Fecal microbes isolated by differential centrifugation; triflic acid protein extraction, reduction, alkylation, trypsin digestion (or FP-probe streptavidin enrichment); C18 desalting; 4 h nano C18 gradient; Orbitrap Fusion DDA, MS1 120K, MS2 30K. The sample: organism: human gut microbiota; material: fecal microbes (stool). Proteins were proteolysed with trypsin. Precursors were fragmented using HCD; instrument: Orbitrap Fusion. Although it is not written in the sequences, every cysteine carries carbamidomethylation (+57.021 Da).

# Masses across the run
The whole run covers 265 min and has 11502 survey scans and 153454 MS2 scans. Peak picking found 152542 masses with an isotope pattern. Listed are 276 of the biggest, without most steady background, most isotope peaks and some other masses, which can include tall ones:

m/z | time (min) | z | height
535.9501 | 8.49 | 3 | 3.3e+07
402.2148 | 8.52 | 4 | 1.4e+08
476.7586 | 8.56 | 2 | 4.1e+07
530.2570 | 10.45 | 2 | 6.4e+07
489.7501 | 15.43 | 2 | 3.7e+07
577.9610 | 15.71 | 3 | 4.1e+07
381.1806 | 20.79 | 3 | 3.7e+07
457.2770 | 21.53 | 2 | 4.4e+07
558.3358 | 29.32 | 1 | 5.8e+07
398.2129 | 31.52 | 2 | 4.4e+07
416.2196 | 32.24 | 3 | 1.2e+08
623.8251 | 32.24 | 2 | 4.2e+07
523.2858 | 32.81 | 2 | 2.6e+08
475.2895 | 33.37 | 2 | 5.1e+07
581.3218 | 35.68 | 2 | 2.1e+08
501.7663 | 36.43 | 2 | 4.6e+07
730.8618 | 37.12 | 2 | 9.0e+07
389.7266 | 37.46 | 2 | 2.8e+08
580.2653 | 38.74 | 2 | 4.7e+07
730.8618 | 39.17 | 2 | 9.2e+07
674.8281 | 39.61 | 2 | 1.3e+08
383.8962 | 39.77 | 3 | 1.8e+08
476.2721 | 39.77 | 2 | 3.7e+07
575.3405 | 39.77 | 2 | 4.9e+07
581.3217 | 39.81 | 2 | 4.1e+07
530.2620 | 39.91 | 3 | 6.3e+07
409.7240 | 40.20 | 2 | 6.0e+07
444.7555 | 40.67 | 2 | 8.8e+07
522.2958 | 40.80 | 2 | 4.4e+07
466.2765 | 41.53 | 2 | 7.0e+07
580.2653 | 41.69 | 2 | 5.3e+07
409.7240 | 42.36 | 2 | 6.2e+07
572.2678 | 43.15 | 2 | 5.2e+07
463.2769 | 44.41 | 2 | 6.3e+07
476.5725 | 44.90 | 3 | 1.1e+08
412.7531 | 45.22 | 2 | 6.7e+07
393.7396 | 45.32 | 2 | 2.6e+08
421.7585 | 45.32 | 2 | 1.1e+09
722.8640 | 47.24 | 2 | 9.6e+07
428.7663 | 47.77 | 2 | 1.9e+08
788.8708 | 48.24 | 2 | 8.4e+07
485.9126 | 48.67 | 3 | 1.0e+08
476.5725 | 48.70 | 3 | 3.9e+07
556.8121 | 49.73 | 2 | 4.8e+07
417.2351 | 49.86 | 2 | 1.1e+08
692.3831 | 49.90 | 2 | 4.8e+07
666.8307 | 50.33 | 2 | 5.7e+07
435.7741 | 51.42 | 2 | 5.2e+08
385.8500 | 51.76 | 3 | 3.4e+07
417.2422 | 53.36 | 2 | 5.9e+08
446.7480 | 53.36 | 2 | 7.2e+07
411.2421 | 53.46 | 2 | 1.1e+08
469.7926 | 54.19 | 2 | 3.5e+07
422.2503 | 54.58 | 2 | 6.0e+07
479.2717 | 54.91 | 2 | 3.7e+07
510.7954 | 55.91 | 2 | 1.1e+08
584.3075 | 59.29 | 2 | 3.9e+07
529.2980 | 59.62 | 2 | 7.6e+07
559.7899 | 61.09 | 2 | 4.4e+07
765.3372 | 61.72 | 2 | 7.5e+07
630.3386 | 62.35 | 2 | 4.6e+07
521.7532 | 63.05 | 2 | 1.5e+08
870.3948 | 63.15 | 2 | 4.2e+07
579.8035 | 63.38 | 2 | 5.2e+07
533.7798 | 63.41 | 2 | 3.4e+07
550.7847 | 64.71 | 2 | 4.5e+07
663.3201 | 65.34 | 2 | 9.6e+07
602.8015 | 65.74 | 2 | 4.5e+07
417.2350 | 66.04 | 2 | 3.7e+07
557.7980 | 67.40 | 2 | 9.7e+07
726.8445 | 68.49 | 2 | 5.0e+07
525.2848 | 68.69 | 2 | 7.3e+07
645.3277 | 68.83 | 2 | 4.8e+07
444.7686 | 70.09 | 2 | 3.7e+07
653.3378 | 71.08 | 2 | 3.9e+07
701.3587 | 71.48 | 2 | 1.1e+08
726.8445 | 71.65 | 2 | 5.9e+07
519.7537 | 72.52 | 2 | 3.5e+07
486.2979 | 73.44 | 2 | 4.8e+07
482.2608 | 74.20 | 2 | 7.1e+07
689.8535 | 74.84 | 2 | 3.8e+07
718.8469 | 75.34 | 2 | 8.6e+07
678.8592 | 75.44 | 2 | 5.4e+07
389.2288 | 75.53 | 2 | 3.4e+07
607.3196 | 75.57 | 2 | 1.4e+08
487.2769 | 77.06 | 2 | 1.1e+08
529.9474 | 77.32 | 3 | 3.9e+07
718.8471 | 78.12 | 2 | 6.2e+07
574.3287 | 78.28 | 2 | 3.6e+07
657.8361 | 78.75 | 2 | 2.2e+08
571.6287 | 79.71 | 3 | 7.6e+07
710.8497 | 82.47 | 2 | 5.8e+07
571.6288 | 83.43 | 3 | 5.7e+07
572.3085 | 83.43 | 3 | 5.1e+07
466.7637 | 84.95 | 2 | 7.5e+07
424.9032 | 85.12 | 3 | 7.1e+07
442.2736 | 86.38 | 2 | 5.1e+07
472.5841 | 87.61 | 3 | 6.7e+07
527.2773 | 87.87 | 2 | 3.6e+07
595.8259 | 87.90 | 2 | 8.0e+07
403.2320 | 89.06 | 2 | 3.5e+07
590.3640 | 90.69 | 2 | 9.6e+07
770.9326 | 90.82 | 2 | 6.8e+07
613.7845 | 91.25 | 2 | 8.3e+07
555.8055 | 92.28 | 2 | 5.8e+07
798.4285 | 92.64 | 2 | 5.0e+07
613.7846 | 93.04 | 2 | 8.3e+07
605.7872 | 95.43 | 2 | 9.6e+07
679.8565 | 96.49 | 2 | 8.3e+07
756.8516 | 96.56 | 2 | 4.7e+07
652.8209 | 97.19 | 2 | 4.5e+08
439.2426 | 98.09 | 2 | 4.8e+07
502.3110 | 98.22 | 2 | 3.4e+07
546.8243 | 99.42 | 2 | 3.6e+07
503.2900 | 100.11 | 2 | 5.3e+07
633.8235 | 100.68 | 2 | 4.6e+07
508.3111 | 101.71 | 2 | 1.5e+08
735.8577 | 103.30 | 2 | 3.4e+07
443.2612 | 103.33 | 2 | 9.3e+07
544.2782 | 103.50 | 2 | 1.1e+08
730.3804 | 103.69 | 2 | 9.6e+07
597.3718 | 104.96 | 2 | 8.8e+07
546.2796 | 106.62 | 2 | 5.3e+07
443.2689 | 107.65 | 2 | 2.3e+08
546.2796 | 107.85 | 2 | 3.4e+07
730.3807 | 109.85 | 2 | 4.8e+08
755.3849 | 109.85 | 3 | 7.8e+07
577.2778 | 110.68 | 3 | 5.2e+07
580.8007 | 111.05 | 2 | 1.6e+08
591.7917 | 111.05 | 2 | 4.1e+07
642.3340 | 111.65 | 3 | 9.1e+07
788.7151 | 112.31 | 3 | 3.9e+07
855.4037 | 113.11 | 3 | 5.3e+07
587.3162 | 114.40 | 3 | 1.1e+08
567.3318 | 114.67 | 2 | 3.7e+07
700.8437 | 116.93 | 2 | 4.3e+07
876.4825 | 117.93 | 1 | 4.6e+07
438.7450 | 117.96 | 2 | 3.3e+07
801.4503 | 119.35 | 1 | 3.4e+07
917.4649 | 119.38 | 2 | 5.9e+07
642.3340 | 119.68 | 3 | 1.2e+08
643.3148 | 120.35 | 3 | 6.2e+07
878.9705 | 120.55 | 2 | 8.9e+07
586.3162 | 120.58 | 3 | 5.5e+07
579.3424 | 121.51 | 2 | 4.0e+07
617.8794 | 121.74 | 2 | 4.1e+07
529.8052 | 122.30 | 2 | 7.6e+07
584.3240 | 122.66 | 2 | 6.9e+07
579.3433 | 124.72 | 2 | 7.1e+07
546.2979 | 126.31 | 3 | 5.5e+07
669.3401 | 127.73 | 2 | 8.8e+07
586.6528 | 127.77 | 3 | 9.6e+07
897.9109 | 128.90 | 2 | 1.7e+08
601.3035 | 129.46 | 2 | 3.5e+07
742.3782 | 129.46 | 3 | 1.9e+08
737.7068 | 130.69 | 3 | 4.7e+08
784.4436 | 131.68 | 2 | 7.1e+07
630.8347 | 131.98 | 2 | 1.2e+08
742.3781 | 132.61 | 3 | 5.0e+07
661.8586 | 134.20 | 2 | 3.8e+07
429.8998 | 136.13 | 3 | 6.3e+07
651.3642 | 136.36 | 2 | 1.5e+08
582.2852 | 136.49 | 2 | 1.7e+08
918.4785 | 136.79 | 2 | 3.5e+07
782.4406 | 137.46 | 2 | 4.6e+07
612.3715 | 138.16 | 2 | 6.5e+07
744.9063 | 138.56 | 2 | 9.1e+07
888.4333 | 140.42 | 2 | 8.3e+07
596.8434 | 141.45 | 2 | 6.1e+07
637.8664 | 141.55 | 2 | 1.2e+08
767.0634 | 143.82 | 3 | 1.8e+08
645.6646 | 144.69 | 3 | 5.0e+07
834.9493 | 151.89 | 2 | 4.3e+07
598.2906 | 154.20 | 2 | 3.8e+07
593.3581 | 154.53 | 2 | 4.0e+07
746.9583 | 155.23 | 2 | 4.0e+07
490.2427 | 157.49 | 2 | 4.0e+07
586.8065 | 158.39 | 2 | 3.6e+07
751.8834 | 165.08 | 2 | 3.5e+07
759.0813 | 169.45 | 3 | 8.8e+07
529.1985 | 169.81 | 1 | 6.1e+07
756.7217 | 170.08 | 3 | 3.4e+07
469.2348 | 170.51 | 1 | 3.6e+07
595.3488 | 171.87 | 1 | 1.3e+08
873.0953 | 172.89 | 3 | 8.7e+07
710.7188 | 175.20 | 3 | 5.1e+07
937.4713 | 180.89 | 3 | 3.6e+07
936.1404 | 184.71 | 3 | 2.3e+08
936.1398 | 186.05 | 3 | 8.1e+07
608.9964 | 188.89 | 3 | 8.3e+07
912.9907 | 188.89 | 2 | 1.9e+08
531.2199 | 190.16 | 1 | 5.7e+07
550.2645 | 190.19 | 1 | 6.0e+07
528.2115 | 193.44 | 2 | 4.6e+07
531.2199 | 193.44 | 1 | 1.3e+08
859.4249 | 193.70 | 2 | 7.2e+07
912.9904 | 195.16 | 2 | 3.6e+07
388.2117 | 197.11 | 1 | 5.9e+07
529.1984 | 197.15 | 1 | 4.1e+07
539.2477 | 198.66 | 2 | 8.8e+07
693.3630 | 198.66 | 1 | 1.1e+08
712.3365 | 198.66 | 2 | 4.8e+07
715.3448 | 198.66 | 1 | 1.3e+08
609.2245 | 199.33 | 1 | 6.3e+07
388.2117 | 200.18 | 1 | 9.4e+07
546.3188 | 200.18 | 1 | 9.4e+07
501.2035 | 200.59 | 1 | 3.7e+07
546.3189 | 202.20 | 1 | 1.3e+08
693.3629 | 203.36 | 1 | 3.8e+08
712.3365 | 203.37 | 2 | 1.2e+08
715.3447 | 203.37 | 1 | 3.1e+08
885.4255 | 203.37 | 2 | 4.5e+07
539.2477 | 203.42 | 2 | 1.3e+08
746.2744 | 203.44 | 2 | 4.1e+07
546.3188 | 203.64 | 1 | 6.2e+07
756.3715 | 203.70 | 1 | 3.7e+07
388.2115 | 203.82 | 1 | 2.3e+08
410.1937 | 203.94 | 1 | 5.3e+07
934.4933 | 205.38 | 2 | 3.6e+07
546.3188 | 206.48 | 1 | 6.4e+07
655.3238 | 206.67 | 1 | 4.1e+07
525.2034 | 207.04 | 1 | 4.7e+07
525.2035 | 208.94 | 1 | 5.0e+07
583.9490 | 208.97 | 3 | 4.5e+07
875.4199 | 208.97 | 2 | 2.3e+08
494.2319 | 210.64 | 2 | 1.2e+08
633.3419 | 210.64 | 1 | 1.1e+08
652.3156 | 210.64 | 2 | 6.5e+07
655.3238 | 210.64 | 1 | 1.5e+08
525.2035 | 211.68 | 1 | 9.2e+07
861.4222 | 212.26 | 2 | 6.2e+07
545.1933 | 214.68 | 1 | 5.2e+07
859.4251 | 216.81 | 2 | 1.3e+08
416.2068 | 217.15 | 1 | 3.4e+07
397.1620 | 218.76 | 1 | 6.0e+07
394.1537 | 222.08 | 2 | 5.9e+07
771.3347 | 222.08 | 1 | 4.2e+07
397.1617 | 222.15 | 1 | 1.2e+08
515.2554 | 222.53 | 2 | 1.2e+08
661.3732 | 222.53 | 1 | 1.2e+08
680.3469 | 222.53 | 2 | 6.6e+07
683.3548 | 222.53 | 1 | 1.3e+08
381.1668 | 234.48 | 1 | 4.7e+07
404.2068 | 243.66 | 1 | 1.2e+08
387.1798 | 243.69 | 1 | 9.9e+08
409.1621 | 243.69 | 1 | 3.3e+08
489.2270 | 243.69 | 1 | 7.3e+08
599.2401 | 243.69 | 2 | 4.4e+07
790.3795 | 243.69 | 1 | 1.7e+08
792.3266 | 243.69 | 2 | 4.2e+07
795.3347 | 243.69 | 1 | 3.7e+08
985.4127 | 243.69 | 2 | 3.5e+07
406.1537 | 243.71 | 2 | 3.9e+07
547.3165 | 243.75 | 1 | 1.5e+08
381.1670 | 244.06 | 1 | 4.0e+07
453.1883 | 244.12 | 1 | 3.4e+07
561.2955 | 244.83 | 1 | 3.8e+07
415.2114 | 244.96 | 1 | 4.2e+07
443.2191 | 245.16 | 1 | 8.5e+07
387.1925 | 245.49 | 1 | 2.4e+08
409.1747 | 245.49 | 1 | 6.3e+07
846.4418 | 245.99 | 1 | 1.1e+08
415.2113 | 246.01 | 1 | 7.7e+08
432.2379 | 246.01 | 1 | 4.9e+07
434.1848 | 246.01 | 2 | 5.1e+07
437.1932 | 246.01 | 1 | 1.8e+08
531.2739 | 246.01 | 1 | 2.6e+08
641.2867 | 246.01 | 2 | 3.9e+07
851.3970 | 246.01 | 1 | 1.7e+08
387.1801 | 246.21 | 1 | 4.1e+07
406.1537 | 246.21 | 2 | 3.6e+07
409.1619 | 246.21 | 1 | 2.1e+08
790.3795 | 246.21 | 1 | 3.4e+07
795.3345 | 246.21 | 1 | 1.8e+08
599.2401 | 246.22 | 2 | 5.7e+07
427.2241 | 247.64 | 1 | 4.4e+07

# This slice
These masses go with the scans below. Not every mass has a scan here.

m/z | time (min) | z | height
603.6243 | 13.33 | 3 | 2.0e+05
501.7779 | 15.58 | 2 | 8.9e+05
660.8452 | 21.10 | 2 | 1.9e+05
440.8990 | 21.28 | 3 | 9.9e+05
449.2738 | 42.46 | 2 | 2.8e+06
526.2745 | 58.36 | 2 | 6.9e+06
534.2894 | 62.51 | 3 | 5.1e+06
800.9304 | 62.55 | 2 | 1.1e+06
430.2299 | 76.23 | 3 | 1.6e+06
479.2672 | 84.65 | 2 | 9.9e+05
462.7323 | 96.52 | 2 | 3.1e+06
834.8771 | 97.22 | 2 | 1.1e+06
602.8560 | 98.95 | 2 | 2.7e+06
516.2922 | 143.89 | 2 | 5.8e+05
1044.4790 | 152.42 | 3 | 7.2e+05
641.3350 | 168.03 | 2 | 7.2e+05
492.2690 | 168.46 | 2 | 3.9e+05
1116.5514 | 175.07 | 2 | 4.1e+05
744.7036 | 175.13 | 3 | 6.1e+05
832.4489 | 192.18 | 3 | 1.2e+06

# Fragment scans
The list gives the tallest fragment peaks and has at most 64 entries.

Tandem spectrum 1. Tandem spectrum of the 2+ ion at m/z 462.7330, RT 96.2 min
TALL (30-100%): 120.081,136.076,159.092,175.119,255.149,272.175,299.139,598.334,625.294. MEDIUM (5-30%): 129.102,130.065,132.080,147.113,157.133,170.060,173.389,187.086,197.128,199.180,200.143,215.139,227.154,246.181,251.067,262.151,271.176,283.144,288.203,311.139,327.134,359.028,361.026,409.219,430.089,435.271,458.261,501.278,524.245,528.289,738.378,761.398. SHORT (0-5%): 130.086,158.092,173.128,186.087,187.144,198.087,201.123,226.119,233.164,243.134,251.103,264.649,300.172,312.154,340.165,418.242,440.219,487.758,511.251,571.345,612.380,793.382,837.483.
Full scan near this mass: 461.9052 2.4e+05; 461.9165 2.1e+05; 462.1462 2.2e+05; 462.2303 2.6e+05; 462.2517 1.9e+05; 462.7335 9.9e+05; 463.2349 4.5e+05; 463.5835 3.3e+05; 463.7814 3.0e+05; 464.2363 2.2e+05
Possible peptides:
#1 WLTDFSR (prob. 98%)
Labelled peaks:
y5+ 625.294
immonium F 120.081
a2+ 272.175
y1+ 175.119
immonium W 159.092
y3+ 409.219
y6+ 738.378
y4+ 524.245
y2+ 262.151
y1-NH3+ 158.092
b2+ 300.172

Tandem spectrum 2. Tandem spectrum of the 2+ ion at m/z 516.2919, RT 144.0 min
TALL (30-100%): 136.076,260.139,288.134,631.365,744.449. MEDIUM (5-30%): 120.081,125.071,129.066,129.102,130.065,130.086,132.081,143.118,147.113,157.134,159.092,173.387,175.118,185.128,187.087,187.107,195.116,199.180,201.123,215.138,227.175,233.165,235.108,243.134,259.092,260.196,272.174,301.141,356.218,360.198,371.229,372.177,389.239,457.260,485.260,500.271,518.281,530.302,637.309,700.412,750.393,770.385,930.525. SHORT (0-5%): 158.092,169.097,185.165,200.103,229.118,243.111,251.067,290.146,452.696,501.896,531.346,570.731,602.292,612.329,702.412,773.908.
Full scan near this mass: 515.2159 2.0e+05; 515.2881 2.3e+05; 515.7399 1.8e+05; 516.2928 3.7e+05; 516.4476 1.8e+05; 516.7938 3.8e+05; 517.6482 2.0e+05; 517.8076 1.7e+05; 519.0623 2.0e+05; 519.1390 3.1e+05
Possible peptides:
#1 TWLLEELK (prob. 99%)
Labelled peaks:
y6+ 744.449
a2+ 260.139
b2+ 288.134
y5+ 631.365
immonium W 159.092
y1-H2O+ 129.102
y4+ 518.281
y2+ 260.196
int(LEE) 372.177
int(LLEE) 485.260
int(LL) 227.175
y1+ 147.113
y3-H2O+ 371.229
y3+ 389.239
y1-NH3+ 130.086
int(EE) 259.092
int(LE) 243.134
y4-H2O+ 500.271
y7+ 930.525
int(LLE) 356.218
int(LL-CO) 199.180
int(LE-CO) 215.138

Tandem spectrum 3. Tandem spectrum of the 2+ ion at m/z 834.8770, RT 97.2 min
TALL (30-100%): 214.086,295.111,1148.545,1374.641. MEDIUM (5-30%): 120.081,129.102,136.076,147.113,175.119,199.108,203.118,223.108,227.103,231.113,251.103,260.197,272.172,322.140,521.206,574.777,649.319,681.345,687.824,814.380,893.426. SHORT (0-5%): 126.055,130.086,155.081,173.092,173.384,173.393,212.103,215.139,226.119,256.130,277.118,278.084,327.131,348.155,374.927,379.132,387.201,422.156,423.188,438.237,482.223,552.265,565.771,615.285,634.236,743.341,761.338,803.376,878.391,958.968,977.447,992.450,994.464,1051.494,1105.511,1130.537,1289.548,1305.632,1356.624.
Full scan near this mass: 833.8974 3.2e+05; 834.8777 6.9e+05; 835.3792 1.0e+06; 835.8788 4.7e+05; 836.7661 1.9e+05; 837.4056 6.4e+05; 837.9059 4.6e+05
Possible peptides:
#1 FM(ox)PEPGTPDYEELK (prob. 99%)
Labelled peaks:
y10+ 1148.545
y12+ 1374.641
b2+ 295.111
int(PE) 227.103
y7+ 893.426
y10++ 574.777
immonium F 120.081
int(TP) 199.108
immonium Y 136.076
b4+ 521.206
y1+ 147.113
y5+ 681.345
y12++ 687.824
y2+ 260.197
y1-H2O+ 129.102
b2-CH4SO+ 231.113
y10-H2O++ 565.771
int(PGT) 256.130
y9+ 1051.494
int(PDYEE) 634.236
y10-H2O+ 1130.537
y12-H2O+ 1356.624
y1-NH3+ 130.086
y8-NH3+ 977.447
int(PEPGT) 482.223
y8+ 994.464
int(PG) 155.081
y13++ 761.338
int(YEE) 422.156

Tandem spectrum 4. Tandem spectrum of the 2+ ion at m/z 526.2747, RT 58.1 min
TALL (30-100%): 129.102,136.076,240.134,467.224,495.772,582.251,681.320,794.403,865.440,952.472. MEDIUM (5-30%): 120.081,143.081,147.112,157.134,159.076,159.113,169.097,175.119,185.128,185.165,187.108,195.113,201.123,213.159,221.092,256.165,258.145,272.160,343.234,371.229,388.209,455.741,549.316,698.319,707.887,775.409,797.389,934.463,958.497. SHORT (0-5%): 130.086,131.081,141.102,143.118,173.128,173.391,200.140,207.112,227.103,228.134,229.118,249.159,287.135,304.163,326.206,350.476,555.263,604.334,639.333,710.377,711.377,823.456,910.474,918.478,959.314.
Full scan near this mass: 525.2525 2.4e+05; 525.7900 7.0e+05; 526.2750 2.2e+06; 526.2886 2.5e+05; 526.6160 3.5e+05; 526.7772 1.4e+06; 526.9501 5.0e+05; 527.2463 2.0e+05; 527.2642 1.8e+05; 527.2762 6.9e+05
Possible peptides:
#1 VSALVDYER (prob. 99%)
Labelled peaks:
y5+ 681.320
b3-H2O+ 240.134
y7+ 865.440
y4+ 582.251
y8+ 952.472
y6+ 794.403
y3+ 467.224
immonium Y 136.076
a2+ 159.113
b2-H2O+ 169.097
b2+ 187.108
y1+ 175.119
b3+ 258.145
int(AL-CO) 157.134
a4+ 343.234
int(SAL) 272.160
int(LV-CO) 185.165
int(AL) 185.128
b4+ 371.229
y8-H2O+ 934.463
int(SA) 159.076
int(LV) 213.159
y2+ 304.163
int(SA-CO) 131.081
y2-NH3+ 287.135

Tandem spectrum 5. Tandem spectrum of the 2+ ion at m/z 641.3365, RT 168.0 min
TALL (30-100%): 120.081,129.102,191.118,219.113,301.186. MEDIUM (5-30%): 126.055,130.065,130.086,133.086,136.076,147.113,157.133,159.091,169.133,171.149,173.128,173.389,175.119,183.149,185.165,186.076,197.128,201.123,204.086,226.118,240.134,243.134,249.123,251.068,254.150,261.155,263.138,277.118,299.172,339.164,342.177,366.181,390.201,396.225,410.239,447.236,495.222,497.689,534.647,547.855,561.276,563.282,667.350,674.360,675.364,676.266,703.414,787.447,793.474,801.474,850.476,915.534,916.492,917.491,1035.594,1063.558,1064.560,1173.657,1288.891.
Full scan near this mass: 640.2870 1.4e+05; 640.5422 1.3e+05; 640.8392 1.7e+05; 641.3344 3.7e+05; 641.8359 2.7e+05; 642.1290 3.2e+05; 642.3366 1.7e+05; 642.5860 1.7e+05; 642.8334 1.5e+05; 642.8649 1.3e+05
Possible peptides:
#1 AFFEIINWNK (prob. 99%)
Labelled peaks:
immonium F 120.081
a2+ 191.118
y1-H2O+ 129.102
b2+ 219.113
y6+ 787.447
y1+ 147.113
y3+ 447.236
y4+ 561.276
y5+ 674.360
y7+ 13C 917.491
y2+ 261.155
y7+ 916.492
y8+ 1063.558
immonium W 159.091
y1-NH3+ 130.086
b4+ 495.222
int(FEI) 390.201
b3+ 366.181
Further peaks fit a co-eluting peptide: VGNALPLANIPVGTVIHNIELKPGK (4+, m/z 641.88): y3+ 301.186, b4+ 342.177, b9+ 850.476, y9+ 1035.594

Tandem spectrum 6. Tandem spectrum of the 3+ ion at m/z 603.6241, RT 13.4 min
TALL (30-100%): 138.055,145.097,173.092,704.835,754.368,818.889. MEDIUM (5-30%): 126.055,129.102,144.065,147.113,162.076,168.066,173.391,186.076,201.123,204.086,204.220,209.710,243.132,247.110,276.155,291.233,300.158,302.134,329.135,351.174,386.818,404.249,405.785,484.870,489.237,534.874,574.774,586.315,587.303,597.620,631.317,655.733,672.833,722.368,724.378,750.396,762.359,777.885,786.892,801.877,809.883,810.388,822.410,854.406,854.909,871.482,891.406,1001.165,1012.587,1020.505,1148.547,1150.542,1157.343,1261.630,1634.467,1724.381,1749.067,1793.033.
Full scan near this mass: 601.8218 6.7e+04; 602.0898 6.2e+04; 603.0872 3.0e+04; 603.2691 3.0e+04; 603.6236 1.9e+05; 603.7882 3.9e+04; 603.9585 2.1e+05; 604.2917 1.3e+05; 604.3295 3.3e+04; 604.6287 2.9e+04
Possible peptides: unknown

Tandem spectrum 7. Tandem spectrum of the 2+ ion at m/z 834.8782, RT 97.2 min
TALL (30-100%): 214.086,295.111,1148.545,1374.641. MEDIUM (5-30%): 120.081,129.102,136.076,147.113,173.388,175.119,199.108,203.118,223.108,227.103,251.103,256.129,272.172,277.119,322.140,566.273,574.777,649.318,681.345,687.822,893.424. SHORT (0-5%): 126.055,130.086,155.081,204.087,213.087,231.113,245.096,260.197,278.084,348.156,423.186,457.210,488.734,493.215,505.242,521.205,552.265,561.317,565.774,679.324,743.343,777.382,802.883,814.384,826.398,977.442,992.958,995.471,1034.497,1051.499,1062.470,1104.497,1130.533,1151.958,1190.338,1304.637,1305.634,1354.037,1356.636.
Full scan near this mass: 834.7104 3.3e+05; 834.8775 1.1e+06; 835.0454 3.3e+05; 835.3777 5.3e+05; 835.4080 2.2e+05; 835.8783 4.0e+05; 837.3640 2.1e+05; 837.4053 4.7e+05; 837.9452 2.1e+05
The same precursor as scan 3 and at about the same time. Recurring here: that scan's y2+, y5+, y7+, y9+, y10+, y10++, y12+ and y12++.
Possible peptides:
#1 FM(ox)PEPGTPDYEELK (prob. 99%)
Labelled peaks:
y10+ 1148.545
y12+ 1374.641
b2+ 295.111
int(PE) 227.103
y10++ 574.777
y7+ 893.424
immonium F 120.081
int(TP) 199.108
y5+ 681.345
immonium Y 136.076
y12++ 687.822
y1+ 147.113
int(PGT) 256.129
y1-H2O+ 129.102
y10-H2O++ 13C 566.273
b4+ 521.205
y10-H2O++ 565.774
y9+ 1051.499
y10-H2O+ 1130.533
y2+ 260.197
precursor-CH4SO++ 802.883
b2-CH4SO+ 231.113
y1-NH3+ 130.086
int(PD) 213.087
y8-NH3+ 977.442
y8-H2O++ 488.734
int(M(ox)P) 245.096
a4+ 493.215
y12-H2O+ 1356.636
b4-CH4SO+ 457.210
int(PG) 155.081

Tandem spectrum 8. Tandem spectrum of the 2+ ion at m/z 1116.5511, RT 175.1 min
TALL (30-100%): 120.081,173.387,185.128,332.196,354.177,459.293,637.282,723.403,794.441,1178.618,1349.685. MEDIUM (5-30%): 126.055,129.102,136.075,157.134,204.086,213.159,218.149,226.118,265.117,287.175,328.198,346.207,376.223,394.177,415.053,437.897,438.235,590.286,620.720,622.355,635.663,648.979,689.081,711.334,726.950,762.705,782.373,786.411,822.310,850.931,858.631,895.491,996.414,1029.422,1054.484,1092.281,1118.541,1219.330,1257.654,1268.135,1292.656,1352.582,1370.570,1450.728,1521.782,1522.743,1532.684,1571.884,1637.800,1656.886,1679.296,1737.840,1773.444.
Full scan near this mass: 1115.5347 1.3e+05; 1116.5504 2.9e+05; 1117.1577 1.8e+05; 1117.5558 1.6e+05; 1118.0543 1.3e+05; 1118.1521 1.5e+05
Possible peptides:
#1 ALFYTDATGNPWTATYIQAK (prob. 99%)
Labelled peaks:
y10+ 1178.618
b3+ 332.196
immonium F 120.081
y6+ 723.403
y12+ 1349.685
b2+ 185.128
y7+ 794.441
y4+ 459.293
y13+ 1450.728
immonium Y 136.075
y5+ 622.355
y11+ 1292.656
y1-H2O+ 129.102
y3+ 346.207
y3-H2O+ 328.198
y8+ 895.491
b7+ 782.373
y14+ 1521.782
y16+ 1737.840
y2+ 218.149
b10+ 1054.484
a2+ 157.134
b6+ 711.334
int(YT) 265.117

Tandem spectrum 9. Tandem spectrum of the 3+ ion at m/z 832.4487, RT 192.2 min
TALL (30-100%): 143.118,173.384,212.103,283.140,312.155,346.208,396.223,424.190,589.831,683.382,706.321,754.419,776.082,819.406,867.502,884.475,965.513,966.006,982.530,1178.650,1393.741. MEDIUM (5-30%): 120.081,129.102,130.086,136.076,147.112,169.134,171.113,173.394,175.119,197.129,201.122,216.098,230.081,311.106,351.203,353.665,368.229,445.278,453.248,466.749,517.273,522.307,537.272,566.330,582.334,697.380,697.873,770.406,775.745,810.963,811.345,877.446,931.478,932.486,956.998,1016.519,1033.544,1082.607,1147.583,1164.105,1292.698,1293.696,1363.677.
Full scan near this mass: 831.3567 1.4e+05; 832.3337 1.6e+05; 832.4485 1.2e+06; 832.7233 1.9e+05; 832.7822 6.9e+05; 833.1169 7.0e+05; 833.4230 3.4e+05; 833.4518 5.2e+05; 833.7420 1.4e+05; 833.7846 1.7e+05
Possible peptides:
#1 VAPNAIYM(ox)LITNPVDIATHVAQK (prob. 99%)
Labelled peaks:
int(APN) 283.140
y9+ 982.530
y11+ 1178.650
y7+ 754.419
int(PN) 212.103
y11++ 589.831
y17++ 13C 966.006
y21+++ 13C 776.082
int(PNAI) 396.223
y6+ 683.382
y13+ 1393.741
int(IYM(ox)) 424.190
int(PNAIYM(ox)) 706.321
y3+ 346.208
y17++ 965.513
a2+ 143.118
y8+ 867.502
int(PVD) 312.155
b2+ 171.113
int(YM(ox)) 311.106
immonium Y 136.076
y5+ 582.334
y21+++ 775.745
y12+ 13C 1293.696
y4+ 445.278
int(TN) 216.098
int(PV-CO) 169.134
y17-NH3++ 956.998
y1-H2O+ 129.102
int(PV) 197.129
y13++ 697.380
y12+ 1292.698
b5+ 453.248
b6+ 566.330
int(IYM(ox)L) 537.272
y1+ 147.112
y1-NH3+ 130.086

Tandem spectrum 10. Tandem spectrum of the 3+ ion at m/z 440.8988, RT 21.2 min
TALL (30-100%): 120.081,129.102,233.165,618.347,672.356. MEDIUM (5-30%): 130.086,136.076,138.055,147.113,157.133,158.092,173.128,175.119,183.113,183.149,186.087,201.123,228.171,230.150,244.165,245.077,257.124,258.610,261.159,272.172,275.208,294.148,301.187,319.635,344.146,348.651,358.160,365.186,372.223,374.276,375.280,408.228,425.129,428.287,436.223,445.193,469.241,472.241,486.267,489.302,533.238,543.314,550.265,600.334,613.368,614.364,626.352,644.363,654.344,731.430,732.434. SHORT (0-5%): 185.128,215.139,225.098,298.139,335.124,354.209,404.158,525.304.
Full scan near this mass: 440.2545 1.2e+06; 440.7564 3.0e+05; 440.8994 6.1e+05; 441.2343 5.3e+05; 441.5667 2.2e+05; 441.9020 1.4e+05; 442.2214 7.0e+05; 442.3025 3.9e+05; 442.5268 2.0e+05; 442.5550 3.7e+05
Possible peptides:
#1 KVTVDEVNAAM(ox)K (prob. 99%)
Labelled peaks:
y1-H2O+ 129.102
b6+ 672.356
y1+ 147.113
y5+ 550.265
y5-CH4SO+ 486.267
y4+ 436.223
y3+ 365.186
b5+ 543.314
y2+ 294.148
y4-CH4SO+ 372.223
y1-NH3+ 130.086
y2-CH4SO+ 230.150
b2+ 228.171
int(TVDE) 445.193
y5-NH3+ 533.238
a6+ 644.363
b4+ 428.287
b6-H2O+ 654.344
int(VDE) 344.146
y3-CH4SO+ 301.187
int(NAA) 257.124
b5-H2O+ 525.304
int(NAAM(ox)) 404.158

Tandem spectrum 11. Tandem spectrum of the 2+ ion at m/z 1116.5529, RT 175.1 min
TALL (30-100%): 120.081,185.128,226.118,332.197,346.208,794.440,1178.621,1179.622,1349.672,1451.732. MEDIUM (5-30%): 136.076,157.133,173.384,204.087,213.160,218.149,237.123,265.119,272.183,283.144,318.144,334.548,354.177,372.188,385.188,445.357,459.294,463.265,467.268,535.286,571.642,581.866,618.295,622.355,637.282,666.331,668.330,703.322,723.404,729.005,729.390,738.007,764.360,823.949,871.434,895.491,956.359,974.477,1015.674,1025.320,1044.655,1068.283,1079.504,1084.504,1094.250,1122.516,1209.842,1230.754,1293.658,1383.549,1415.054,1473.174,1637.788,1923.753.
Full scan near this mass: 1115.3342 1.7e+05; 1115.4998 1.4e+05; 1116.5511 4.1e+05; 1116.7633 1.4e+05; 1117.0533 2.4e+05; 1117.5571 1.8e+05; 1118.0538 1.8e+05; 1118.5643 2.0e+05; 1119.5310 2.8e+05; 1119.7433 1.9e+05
The same precursor as scan 8 and at about the same time. Shared peaks include that scan's y2+, y3+, y4+, y5+, y6+, y7+, y8+ and y10+.
Possible peptides:
#1 ALFYTDATGNPWTATYIQAK (prob. 99%)
Labelled peaks:
y10+ 13C 1179.622
y10+ 1178.621
immonium F 120.081
b3+ 332.197
y7+ 794.440
b2+ 185.128
y3+ 346.208
y5+ 622.355
y8+ 895.491
y2+ 218.149
a2+ 157.133
immonium Y 136.076
int(PWT) 385.188
y6+ 723.404
y4+ 459.294
b7-H2O+ 764.360

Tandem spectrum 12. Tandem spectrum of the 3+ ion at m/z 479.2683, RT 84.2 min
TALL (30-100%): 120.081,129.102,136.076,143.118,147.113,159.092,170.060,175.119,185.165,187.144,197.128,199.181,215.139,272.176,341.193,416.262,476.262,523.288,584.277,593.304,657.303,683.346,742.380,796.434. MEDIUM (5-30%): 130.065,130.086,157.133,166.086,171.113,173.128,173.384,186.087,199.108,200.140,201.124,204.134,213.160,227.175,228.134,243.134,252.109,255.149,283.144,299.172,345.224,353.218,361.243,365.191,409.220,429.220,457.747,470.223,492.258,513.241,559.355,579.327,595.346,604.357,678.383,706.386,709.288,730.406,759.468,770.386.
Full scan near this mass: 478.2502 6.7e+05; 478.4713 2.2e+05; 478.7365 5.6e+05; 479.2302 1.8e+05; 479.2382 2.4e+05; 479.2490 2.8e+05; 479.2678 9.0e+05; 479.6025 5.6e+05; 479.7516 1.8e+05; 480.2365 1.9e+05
Possible peptides:
#1 ELANLVIVAGDHGK (prob. 99%)
Labelled peaks:
y1-H2O+ 129.102
a2+ 215.139
y3+ 341.193
y6+ 584.277
y1+ 147.113
b5-H2O+ 523.288
y7+ 683.346
y8+ 796.434
y5+ 513.241
y1-NH3+ 130.086
b2+ 243.134
y2+ 204.134

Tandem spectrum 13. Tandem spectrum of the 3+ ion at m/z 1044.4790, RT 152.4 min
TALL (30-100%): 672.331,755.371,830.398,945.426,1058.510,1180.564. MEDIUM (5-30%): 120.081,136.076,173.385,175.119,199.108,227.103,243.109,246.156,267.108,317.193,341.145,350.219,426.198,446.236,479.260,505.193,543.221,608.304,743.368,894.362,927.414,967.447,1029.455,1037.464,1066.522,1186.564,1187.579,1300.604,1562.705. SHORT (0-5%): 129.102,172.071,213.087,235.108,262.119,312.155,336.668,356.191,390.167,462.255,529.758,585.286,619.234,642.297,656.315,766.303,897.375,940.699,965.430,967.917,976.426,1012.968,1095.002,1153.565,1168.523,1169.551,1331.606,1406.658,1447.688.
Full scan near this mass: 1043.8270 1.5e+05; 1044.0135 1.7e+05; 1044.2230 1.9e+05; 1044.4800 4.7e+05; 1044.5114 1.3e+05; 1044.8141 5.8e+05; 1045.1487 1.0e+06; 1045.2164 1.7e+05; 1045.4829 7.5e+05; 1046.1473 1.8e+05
Possible peptides:
#1 VLHEEFPDVNPEYDFNQIDSAPEEAAR (prob. 99%)
Labelled peaks:
y9+ 945.426
y6+ 672.331
b10+ 1180.564
y10+ 1058.510
y8+ 830.398
b6+ 755.371
int(PEYD) 505.193
y7+ 743.368
b9+ 1066.522
int(NQ) 243.109
int(PE) 227.103
y12+ 1300.604
b5+ 608.304
y3+ 317.193
y1+ 175.119
b8+ 967.447
y4+ 446.236
immonium F 120.081
y11+ 1186.564
int(PDVN) 426.198
b3+ 350.219
y2+ 246.156
b17++ 1037.464
y14+ 1562.705
b4+ 479.260
immonium Y 136.076
y9-H2O+ 927.414
int(HE) 267.108
int(NPE) 341.145
int(HEEF) 543.221
int(PE-CO) 199.108
y11-NH3+ 1169.551
int(PEYDFN) 766.303
b12+ 1406.658
y13+ 1447.688
int(PD) 213.087
y17++ 976.426
y17-NH3++ 967.917
int(FN) 262.119
int(PDV) 312.155
y6++ 336.668
y12-NH3++ 642.297
int(PEY) 390.167
y10++ 529.758
int(NQI) 356.191

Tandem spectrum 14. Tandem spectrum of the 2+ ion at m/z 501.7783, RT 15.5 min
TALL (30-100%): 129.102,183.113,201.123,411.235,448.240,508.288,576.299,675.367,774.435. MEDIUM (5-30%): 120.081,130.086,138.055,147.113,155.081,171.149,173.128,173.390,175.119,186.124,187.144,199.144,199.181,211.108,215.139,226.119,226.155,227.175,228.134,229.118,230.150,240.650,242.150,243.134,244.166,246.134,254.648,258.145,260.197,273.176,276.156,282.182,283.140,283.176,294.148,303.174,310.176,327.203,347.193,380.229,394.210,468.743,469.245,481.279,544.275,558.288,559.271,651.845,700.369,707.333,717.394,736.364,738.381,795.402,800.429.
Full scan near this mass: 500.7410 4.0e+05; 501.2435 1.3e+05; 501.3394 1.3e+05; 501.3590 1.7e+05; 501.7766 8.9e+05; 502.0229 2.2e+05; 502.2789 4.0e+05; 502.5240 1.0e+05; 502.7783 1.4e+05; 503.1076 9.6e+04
Possible peptides:
#1 EVVVQTAEK (prob. 99%)
Labelled peaks:
a2+ 201.123
y6+ 675.367
y7+ 774.435
y1-H2O+ 129.102
y5+ 576.299
y4+ 448.240
y1+ 147.113
b2+ 229.118
int(VV-CO) 171.149
y5-NH3+ 559.271
b3-H2O+ 310.176
b2-H2O+ 211.108
y1-NH3+ 130.086
y5-H2O+ 558.288
int(VQ) 228.134
y3+ 347.193
int(VV) 199.144
y2-H2O+ 258.145
y2+ 276.156
int(VVQ) 327.203

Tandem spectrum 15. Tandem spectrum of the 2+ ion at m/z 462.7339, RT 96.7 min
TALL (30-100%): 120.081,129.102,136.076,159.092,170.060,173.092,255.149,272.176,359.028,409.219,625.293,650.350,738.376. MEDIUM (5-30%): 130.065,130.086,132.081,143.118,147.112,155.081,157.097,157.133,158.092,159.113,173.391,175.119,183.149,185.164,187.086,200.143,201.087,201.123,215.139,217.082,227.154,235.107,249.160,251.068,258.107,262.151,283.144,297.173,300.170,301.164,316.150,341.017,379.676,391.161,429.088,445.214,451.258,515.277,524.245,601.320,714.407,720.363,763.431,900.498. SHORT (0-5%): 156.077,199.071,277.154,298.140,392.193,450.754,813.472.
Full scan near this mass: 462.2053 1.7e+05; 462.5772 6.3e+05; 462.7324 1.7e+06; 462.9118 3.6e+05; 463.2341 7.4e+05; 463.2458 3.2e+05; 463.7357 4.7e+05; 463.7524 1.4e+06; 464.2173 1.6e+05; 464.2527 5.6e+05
Same precursor as scan 1 and at about the same time. Recurring here: that scan's b2+, y1+, y2+, y3+, y4+, y5+ and y6+.
Possible peptides:
#1 WLTDFSR (prob. 99%)
Labelled peaks:
y5+ 625.293
immonium W 159.092
a2+ 272.176
y6+ 738.376
y3+ 409.219
immonium F 120.081
y1+ 175.119
y4+ 524.245
b2+ 300.170
y6-H2O+ 720.363
y2+ 262.151
y1-NH3+ 158.092
y3-NH3+ 392.193

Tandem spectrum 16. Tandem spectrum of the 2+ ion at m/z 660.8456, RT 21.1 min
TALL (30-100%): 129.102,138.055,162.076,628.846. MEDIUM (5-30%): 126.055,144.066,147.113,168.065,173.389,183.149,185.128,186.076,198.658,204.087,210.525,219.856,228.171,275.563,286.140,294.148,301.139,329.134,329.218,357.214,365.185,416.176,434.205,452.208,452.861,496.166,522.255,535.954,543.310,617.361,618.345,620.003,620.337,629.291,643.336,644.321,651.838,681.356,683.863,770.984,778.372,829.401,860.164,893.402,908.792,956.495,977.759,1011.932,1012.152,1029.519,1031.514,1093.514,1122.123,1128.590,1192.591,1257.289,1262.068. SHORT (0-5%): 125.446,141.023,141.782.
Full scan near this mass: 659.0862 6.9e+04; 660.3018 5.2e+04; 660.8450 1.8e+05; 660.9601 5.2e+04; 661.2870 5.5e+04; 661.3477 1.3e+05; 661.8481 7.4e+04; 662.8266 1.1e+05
Same neutral mass as scan 10, in a different charge state and at about the same time. Shared peaks include scan 10's b2+, b5+, y1+, y2+ and y3+.
Possible peptides:
#1 KVTVDEVNAAM(ox)K (prob. 99%)
Labelled peaks:
y1-H2O+ 129.102
precursor-CH4SO++ 628.846
y10+ 1093.514
y10-CH4SO+ 1029.519
y8+ 893.402
b2+ 228.171
y1+ 147.113
y11-CH4SO+ 1128.590
y2+ 294.148
y8-CH4SO+ 829.401
b5+ 543.310
y3+ 365.185
y11+ 1192.591
precursor-H2O++ 651.838
y7+ 778.372
b3+ 329.218
b9+ 956.495

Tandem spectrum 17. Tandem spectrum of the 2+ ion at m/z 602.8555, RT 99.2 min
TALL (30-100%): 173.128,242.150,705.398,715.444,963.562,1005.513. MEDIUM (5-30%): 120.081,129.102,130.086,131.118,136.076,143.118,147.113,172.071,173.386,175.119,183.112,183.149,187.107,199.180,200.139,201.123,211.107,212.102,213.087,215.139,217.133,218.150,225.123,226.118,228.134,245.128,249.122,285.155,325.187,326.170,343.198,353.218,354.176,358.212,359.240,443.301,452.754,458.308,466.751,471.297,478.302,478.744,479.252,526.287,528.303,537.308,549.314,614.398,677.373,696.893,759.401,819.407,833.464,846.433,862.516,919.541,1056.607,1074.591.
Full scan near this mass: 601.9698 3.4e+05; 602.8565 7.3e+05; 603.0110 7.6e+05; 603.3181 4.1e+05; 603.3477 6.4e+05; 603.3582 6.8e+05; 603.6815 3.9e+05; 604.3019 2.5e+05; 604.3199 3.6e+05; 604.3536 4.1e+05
Possible peptides:
#1 IQTFTGVVIAR (prob. 99%)
Labelled peaks:
y9+ 963.562
b2+ 242.150
y7+ 715.444
y8+ 862.516
y6+ 614.398
b2-NH3+ 225.123
immonium F 120.081
y1+ 175.119
y10-H2O++ 537.308
y4+ 458.308
b3+ 343.198
y10-NH3+ 1074.591
y3+ 359.240
b3-H2O+ 325.187
b3-NH3+ 326.170
int(TF) 249.122

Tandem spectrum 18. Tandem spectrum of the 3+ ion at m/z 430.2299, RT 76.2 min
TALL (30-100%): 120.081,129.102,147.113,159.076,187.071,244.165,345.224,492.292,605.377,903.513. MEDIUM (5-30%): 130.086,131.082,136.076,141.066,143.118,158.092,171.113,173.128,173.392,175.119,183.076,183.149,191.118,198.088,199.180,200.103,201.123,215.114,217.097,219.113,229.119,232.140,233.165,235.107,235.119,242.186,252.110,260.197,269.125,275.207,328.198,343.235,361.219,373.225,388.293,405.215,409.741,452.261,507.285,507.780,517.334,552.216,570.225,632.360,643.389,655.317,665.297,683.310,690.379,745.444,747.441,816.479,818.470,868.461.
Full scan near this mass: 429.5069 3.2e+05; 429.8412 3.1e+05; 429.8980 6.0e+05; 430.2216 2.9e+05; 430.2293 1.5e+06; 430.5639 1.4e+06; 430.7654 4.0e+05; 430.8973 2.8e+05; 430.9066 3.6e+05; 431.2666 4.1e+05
Possible peptides:
#1 DAAQSALDELKK (prob. 99%)
Labelled peaks:
a2+ 159.076
y1-H2O+ 129.102
b2+ 187.071
y1+ 147.113
y8+ 903.513
y5+ 632.360
y9-NH3++ 507.780
y6+ 745.444
y1-NH3+ 130.086
y7+ 816.479
y9-H2O++ 507.285
y2+ 275.207
y4+ 517.334
y3+ 388.293
y8++ 452.261
y6++ 373.225
Further peaks fit a co-eluting peptide: HNSSGSILFLGR (3+, m/z 429.90): y1+ 175.119, y2+ 232.140, b2+ 252.110, y3+ 345.224, y4+ 492.292, b6+ 570.225, y5+ 605.377, b7+ 683.310

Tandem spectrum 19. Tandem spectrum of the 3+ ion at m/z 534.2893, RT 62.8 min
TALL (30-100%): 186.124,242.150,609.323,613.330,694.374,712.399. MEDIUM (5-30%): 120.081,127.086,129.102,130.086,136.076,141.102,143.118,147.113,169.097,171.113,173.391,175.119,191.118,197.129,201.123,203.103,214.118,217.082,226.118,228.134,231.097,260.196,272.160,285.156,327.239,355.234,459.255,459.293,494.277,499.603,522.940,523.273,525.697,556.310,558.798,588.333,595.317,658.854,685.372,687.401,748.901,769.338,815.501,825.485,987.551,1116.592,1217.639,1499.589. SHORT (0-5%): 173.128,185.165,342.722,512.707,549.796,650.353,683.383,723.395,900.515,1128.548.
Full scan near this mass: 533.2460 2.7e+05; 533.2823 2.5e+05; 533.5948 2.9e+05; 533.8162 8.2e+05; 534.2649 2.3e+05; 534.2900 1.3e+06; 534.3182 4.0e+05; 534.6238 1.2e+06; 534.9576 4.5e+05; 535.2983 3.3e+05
Possible peptides:
#1 NVAVTEGDKVEAQIK (prob. 99%)
Labelled peaks:
a2+ 186.124
y13++ 694.374
y11++ 609.323
int(QI) 242.150
y12++ 658.854
b2+ 214.118
int(VA-CO) 143.118
y1-H2O+ 129.102
y1+ 147.113
int(VA) 171.113
y1-NH3+ 130.086
y6+ 687.401
y9++ 494.277
y2+ 260.196
y5+ 588.333
y9+ 987.551
y10++ 558.798
y13-H2O++ 685.372
y11+ 1217.639
y10+ 1116.592
y4+ 459.293
int(TE) 231.097
b8-NH3+ 769.338
int(VT) 201.123
b3+ 285.156
y7+ 815.501
int(AVT) 272.160
int(TE-CO) 203.103
int(VT-CO) 173.128
y10-H2O++ 549.796

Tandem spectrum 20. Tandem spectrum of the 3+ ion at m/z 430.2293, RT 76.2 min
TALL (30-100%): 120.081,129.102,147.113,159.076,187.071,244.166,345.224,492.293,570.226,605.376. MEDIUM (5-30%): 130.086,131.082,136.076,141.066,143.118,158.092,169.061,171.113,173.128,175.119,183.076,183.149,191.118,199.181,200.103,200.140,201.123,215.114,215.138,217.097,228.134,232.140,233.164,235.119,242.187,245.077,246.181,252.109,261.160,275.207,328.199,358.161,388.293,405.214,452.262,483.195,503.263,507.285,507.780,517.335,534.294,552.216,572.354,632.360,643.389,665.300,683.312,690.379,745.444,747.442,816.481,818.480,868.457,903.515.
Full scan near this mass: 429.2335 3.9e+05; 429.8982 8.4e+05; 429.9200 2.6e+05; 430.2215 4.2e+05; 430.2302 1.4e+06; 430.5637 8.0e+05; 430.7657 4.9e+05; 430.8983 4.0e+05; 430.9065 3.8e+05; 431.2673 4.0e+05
The same precursor as scan 18 and at about the same time. Shared peaks include scan 18's y2+, y3+, y4+, y5+, y6+, y7+, y8+ and y8++.
Possible peptides:
#1 DAAQSALDELKK (prob. 99%)
Labelled peaks:
a2+ 159.076
y1-H2O+ 129.102
b2+ 187.071
y1+ 147.113
y5+ 632.360
y8+ 903.515
y9-NH3++ 507.780
y1-NH3+ 130.086
y6+ 745.444
y2+ 275.207
y9-H2O++ 507.285
y7+ 816.481
y4+ 517.335
y3+ 388.293
y8++ 452.262
int(LDE) 358.161
b2-H2O+ 169.061
Further peaks fit a co-eluting peptide: HNSSGSILFLGR (3+, m/z 429.90): y1+ 175.119, y2+ 232.140, b2+ 252.109, y3+ 345.224, b5+ 483.195, y4+ 492.293, b6+ 570.226, y5+ 605.376, b7+ 683.312

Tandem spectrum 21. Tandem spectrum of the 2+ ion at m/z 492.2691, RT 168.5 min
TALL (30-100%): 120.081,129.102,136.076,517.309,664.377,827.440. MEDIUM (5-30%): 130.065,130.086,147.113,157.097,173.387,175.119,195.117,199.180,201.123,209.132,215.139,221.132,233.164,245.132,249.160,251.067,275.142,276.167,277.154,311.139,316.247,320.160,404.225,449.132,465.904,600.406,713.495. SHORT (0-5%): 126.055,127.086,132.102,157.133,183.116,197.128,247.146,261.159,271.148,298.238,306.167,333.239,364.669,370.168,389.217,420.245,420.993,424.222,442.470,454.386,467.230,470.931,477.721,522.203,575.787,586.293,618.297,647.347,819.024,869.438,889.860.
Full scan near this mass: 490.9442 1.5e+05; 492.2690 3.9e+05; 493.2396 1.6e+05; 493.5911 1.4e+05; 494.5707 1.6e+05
Possible peptides:
#1 (carb)-LYFLQTR (prob. 85%)
Labelled peaks:
y5+ 664.377
immonium Y 136.076
y6+ 827.440
a1+ 129.102
y4+ 517.309
immonium F 120.081
y3+ 404.225
b1+ 157.097
y1+ 175.119
b2+ 320.160
y2+ 276.167
int(FL-CO) 233.164
int(YF) 311.139
int(YFL) 424.222
y5-NH3+ 647.347
int(FL) 261.159
b3+ 467.230
int(FLQ) 389.217

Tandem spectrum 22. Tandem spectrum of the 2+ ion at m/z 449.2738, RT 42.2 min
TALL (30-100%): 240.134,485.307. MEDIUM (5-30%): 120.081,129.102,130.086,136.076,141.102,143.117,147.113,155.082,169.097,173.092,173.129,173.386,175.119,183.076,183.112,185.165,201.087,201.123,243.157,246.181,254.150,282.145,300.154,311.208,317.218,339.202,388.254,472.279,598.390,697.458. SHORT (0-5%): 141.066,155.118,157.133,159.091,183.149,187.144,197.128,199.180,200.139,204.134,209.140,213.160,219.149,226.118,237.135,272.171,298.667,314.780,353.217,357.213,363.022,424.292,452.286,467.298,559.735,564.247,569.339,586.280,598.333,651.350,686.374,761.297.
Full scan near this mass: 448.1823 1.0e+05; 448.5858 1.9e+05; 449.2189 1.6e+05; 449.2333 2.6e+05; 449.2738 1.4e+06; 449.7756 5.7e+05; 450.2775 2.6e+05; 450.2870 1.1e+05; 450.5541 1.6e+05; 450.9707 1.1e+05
Possible peptides:
#1 EAVLPAAVK (prob. 99%)
Labelled peaks:
y5+ 485.307
int(PAA) 240.134
y1-H2O+ 129.102
y6+ 598.390
a2+ 173.092
y1+ 147.113
int(PAAV) 339.202
b2+ 201.087
y5++ 243.157
y2+ 246.181
int(VL-CO) 185.165
b2-H2O+ 183.076
y3+ 317.218
y1-NH3+ 130.086
b3-H2O+ 282.145
int(PA) 169.097
y4+ 388.254
y7+ 697.458
int(PA-CO) 141.102
b3+ 300.154
int(VL) 213.160
int(LPAA) 353.217

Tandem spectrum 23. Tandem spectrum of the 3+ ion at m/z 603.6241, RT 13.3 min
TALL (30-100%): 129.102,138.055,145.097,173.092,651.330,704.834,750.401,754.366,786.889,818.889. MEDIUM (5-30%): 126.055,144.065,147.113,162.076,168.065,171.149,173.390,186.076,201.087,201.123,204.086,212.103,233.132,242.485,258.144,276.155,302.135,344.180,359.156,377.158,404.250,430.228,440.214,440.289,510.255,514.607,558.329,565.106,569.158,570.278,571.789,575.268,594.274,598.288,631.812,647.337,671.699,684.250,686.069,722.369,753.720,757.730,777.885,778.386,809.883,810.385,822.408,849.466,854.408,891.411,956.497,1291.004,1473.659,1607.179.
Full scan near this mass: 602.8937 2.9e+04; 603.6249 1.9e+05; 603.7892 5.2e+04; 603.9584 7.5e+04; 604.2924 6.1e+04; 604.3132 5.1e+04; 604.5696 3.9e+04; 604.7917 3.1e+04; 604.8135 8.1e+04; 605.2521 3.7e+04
Possible peptides:
#1 TAEVM(ox)VE(me)KEDNEKEK (prob. 85%)
Labelled peaks:
a2+ 145.097
y13++ 818.889
b2+ 173.092
y12++ 754.366
y11++ 704.834
y1-H2O+ 129.102
y13-CH4SO++ 786.889
y14++ 854.408
y13-NH3++ 810.385
y1+ 147.113
b3+ 302.135
y12-CH4SO++ 722.369
y2+ 276.155
y13-H2O++ 809.883
y3+ 404.250
int(AE) 201.087
y5+ 647.337
y14-CH4SO++ 822.408
y7+ 891.411
y2-H2O+ 258.144
y8++ 510.255

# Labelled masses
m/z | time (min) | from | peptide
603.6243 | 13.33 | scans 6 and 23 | TAEVM(ox)VE(me)KEDNEKEK
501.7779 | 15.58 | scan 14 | EVVVQTAEK
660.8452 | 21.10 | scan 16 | KVTVDEVNAAM(ox)K
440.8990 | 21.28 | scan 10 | KVTVDEVNAAM(ox)K
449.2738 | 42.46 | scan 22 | EAVLPAAVK
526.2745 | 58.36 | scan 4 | VSALVDYER
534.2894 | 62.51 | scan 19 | NVAVTEGDKVEAQIK
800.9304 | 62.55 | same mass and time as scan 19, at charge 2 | NVAVTEGDKVEAQIK
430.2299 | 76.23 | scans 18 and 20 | DAAQSALDELKK
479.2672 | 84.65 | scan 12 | ELANLVIVAGDHGK
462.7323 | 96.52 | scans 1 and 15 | WLTDFSR
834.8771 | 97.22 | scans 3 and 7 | FM(ox)PEPGTPDYEELK
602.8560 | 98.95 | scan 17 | IQTFTGVVIAR
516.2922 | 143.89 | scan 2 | TWLLEELK
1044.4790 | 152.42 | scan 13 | VLHEEFPDVNPEYDFNQIDSAPEEAAR
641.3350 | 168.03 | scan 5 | AFFEIINWNK
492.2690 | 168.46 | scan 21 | (carb)-LYFLQTR
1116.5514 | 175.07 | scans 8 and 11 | ALFYTDATGNPWTATYIQAK
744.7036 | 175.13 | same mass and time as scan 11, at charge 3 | ALFYTDATGNPWTATYIQAK
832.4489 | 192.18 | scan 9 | VAPNAIYM(ox)LITNPVDIATHVAQK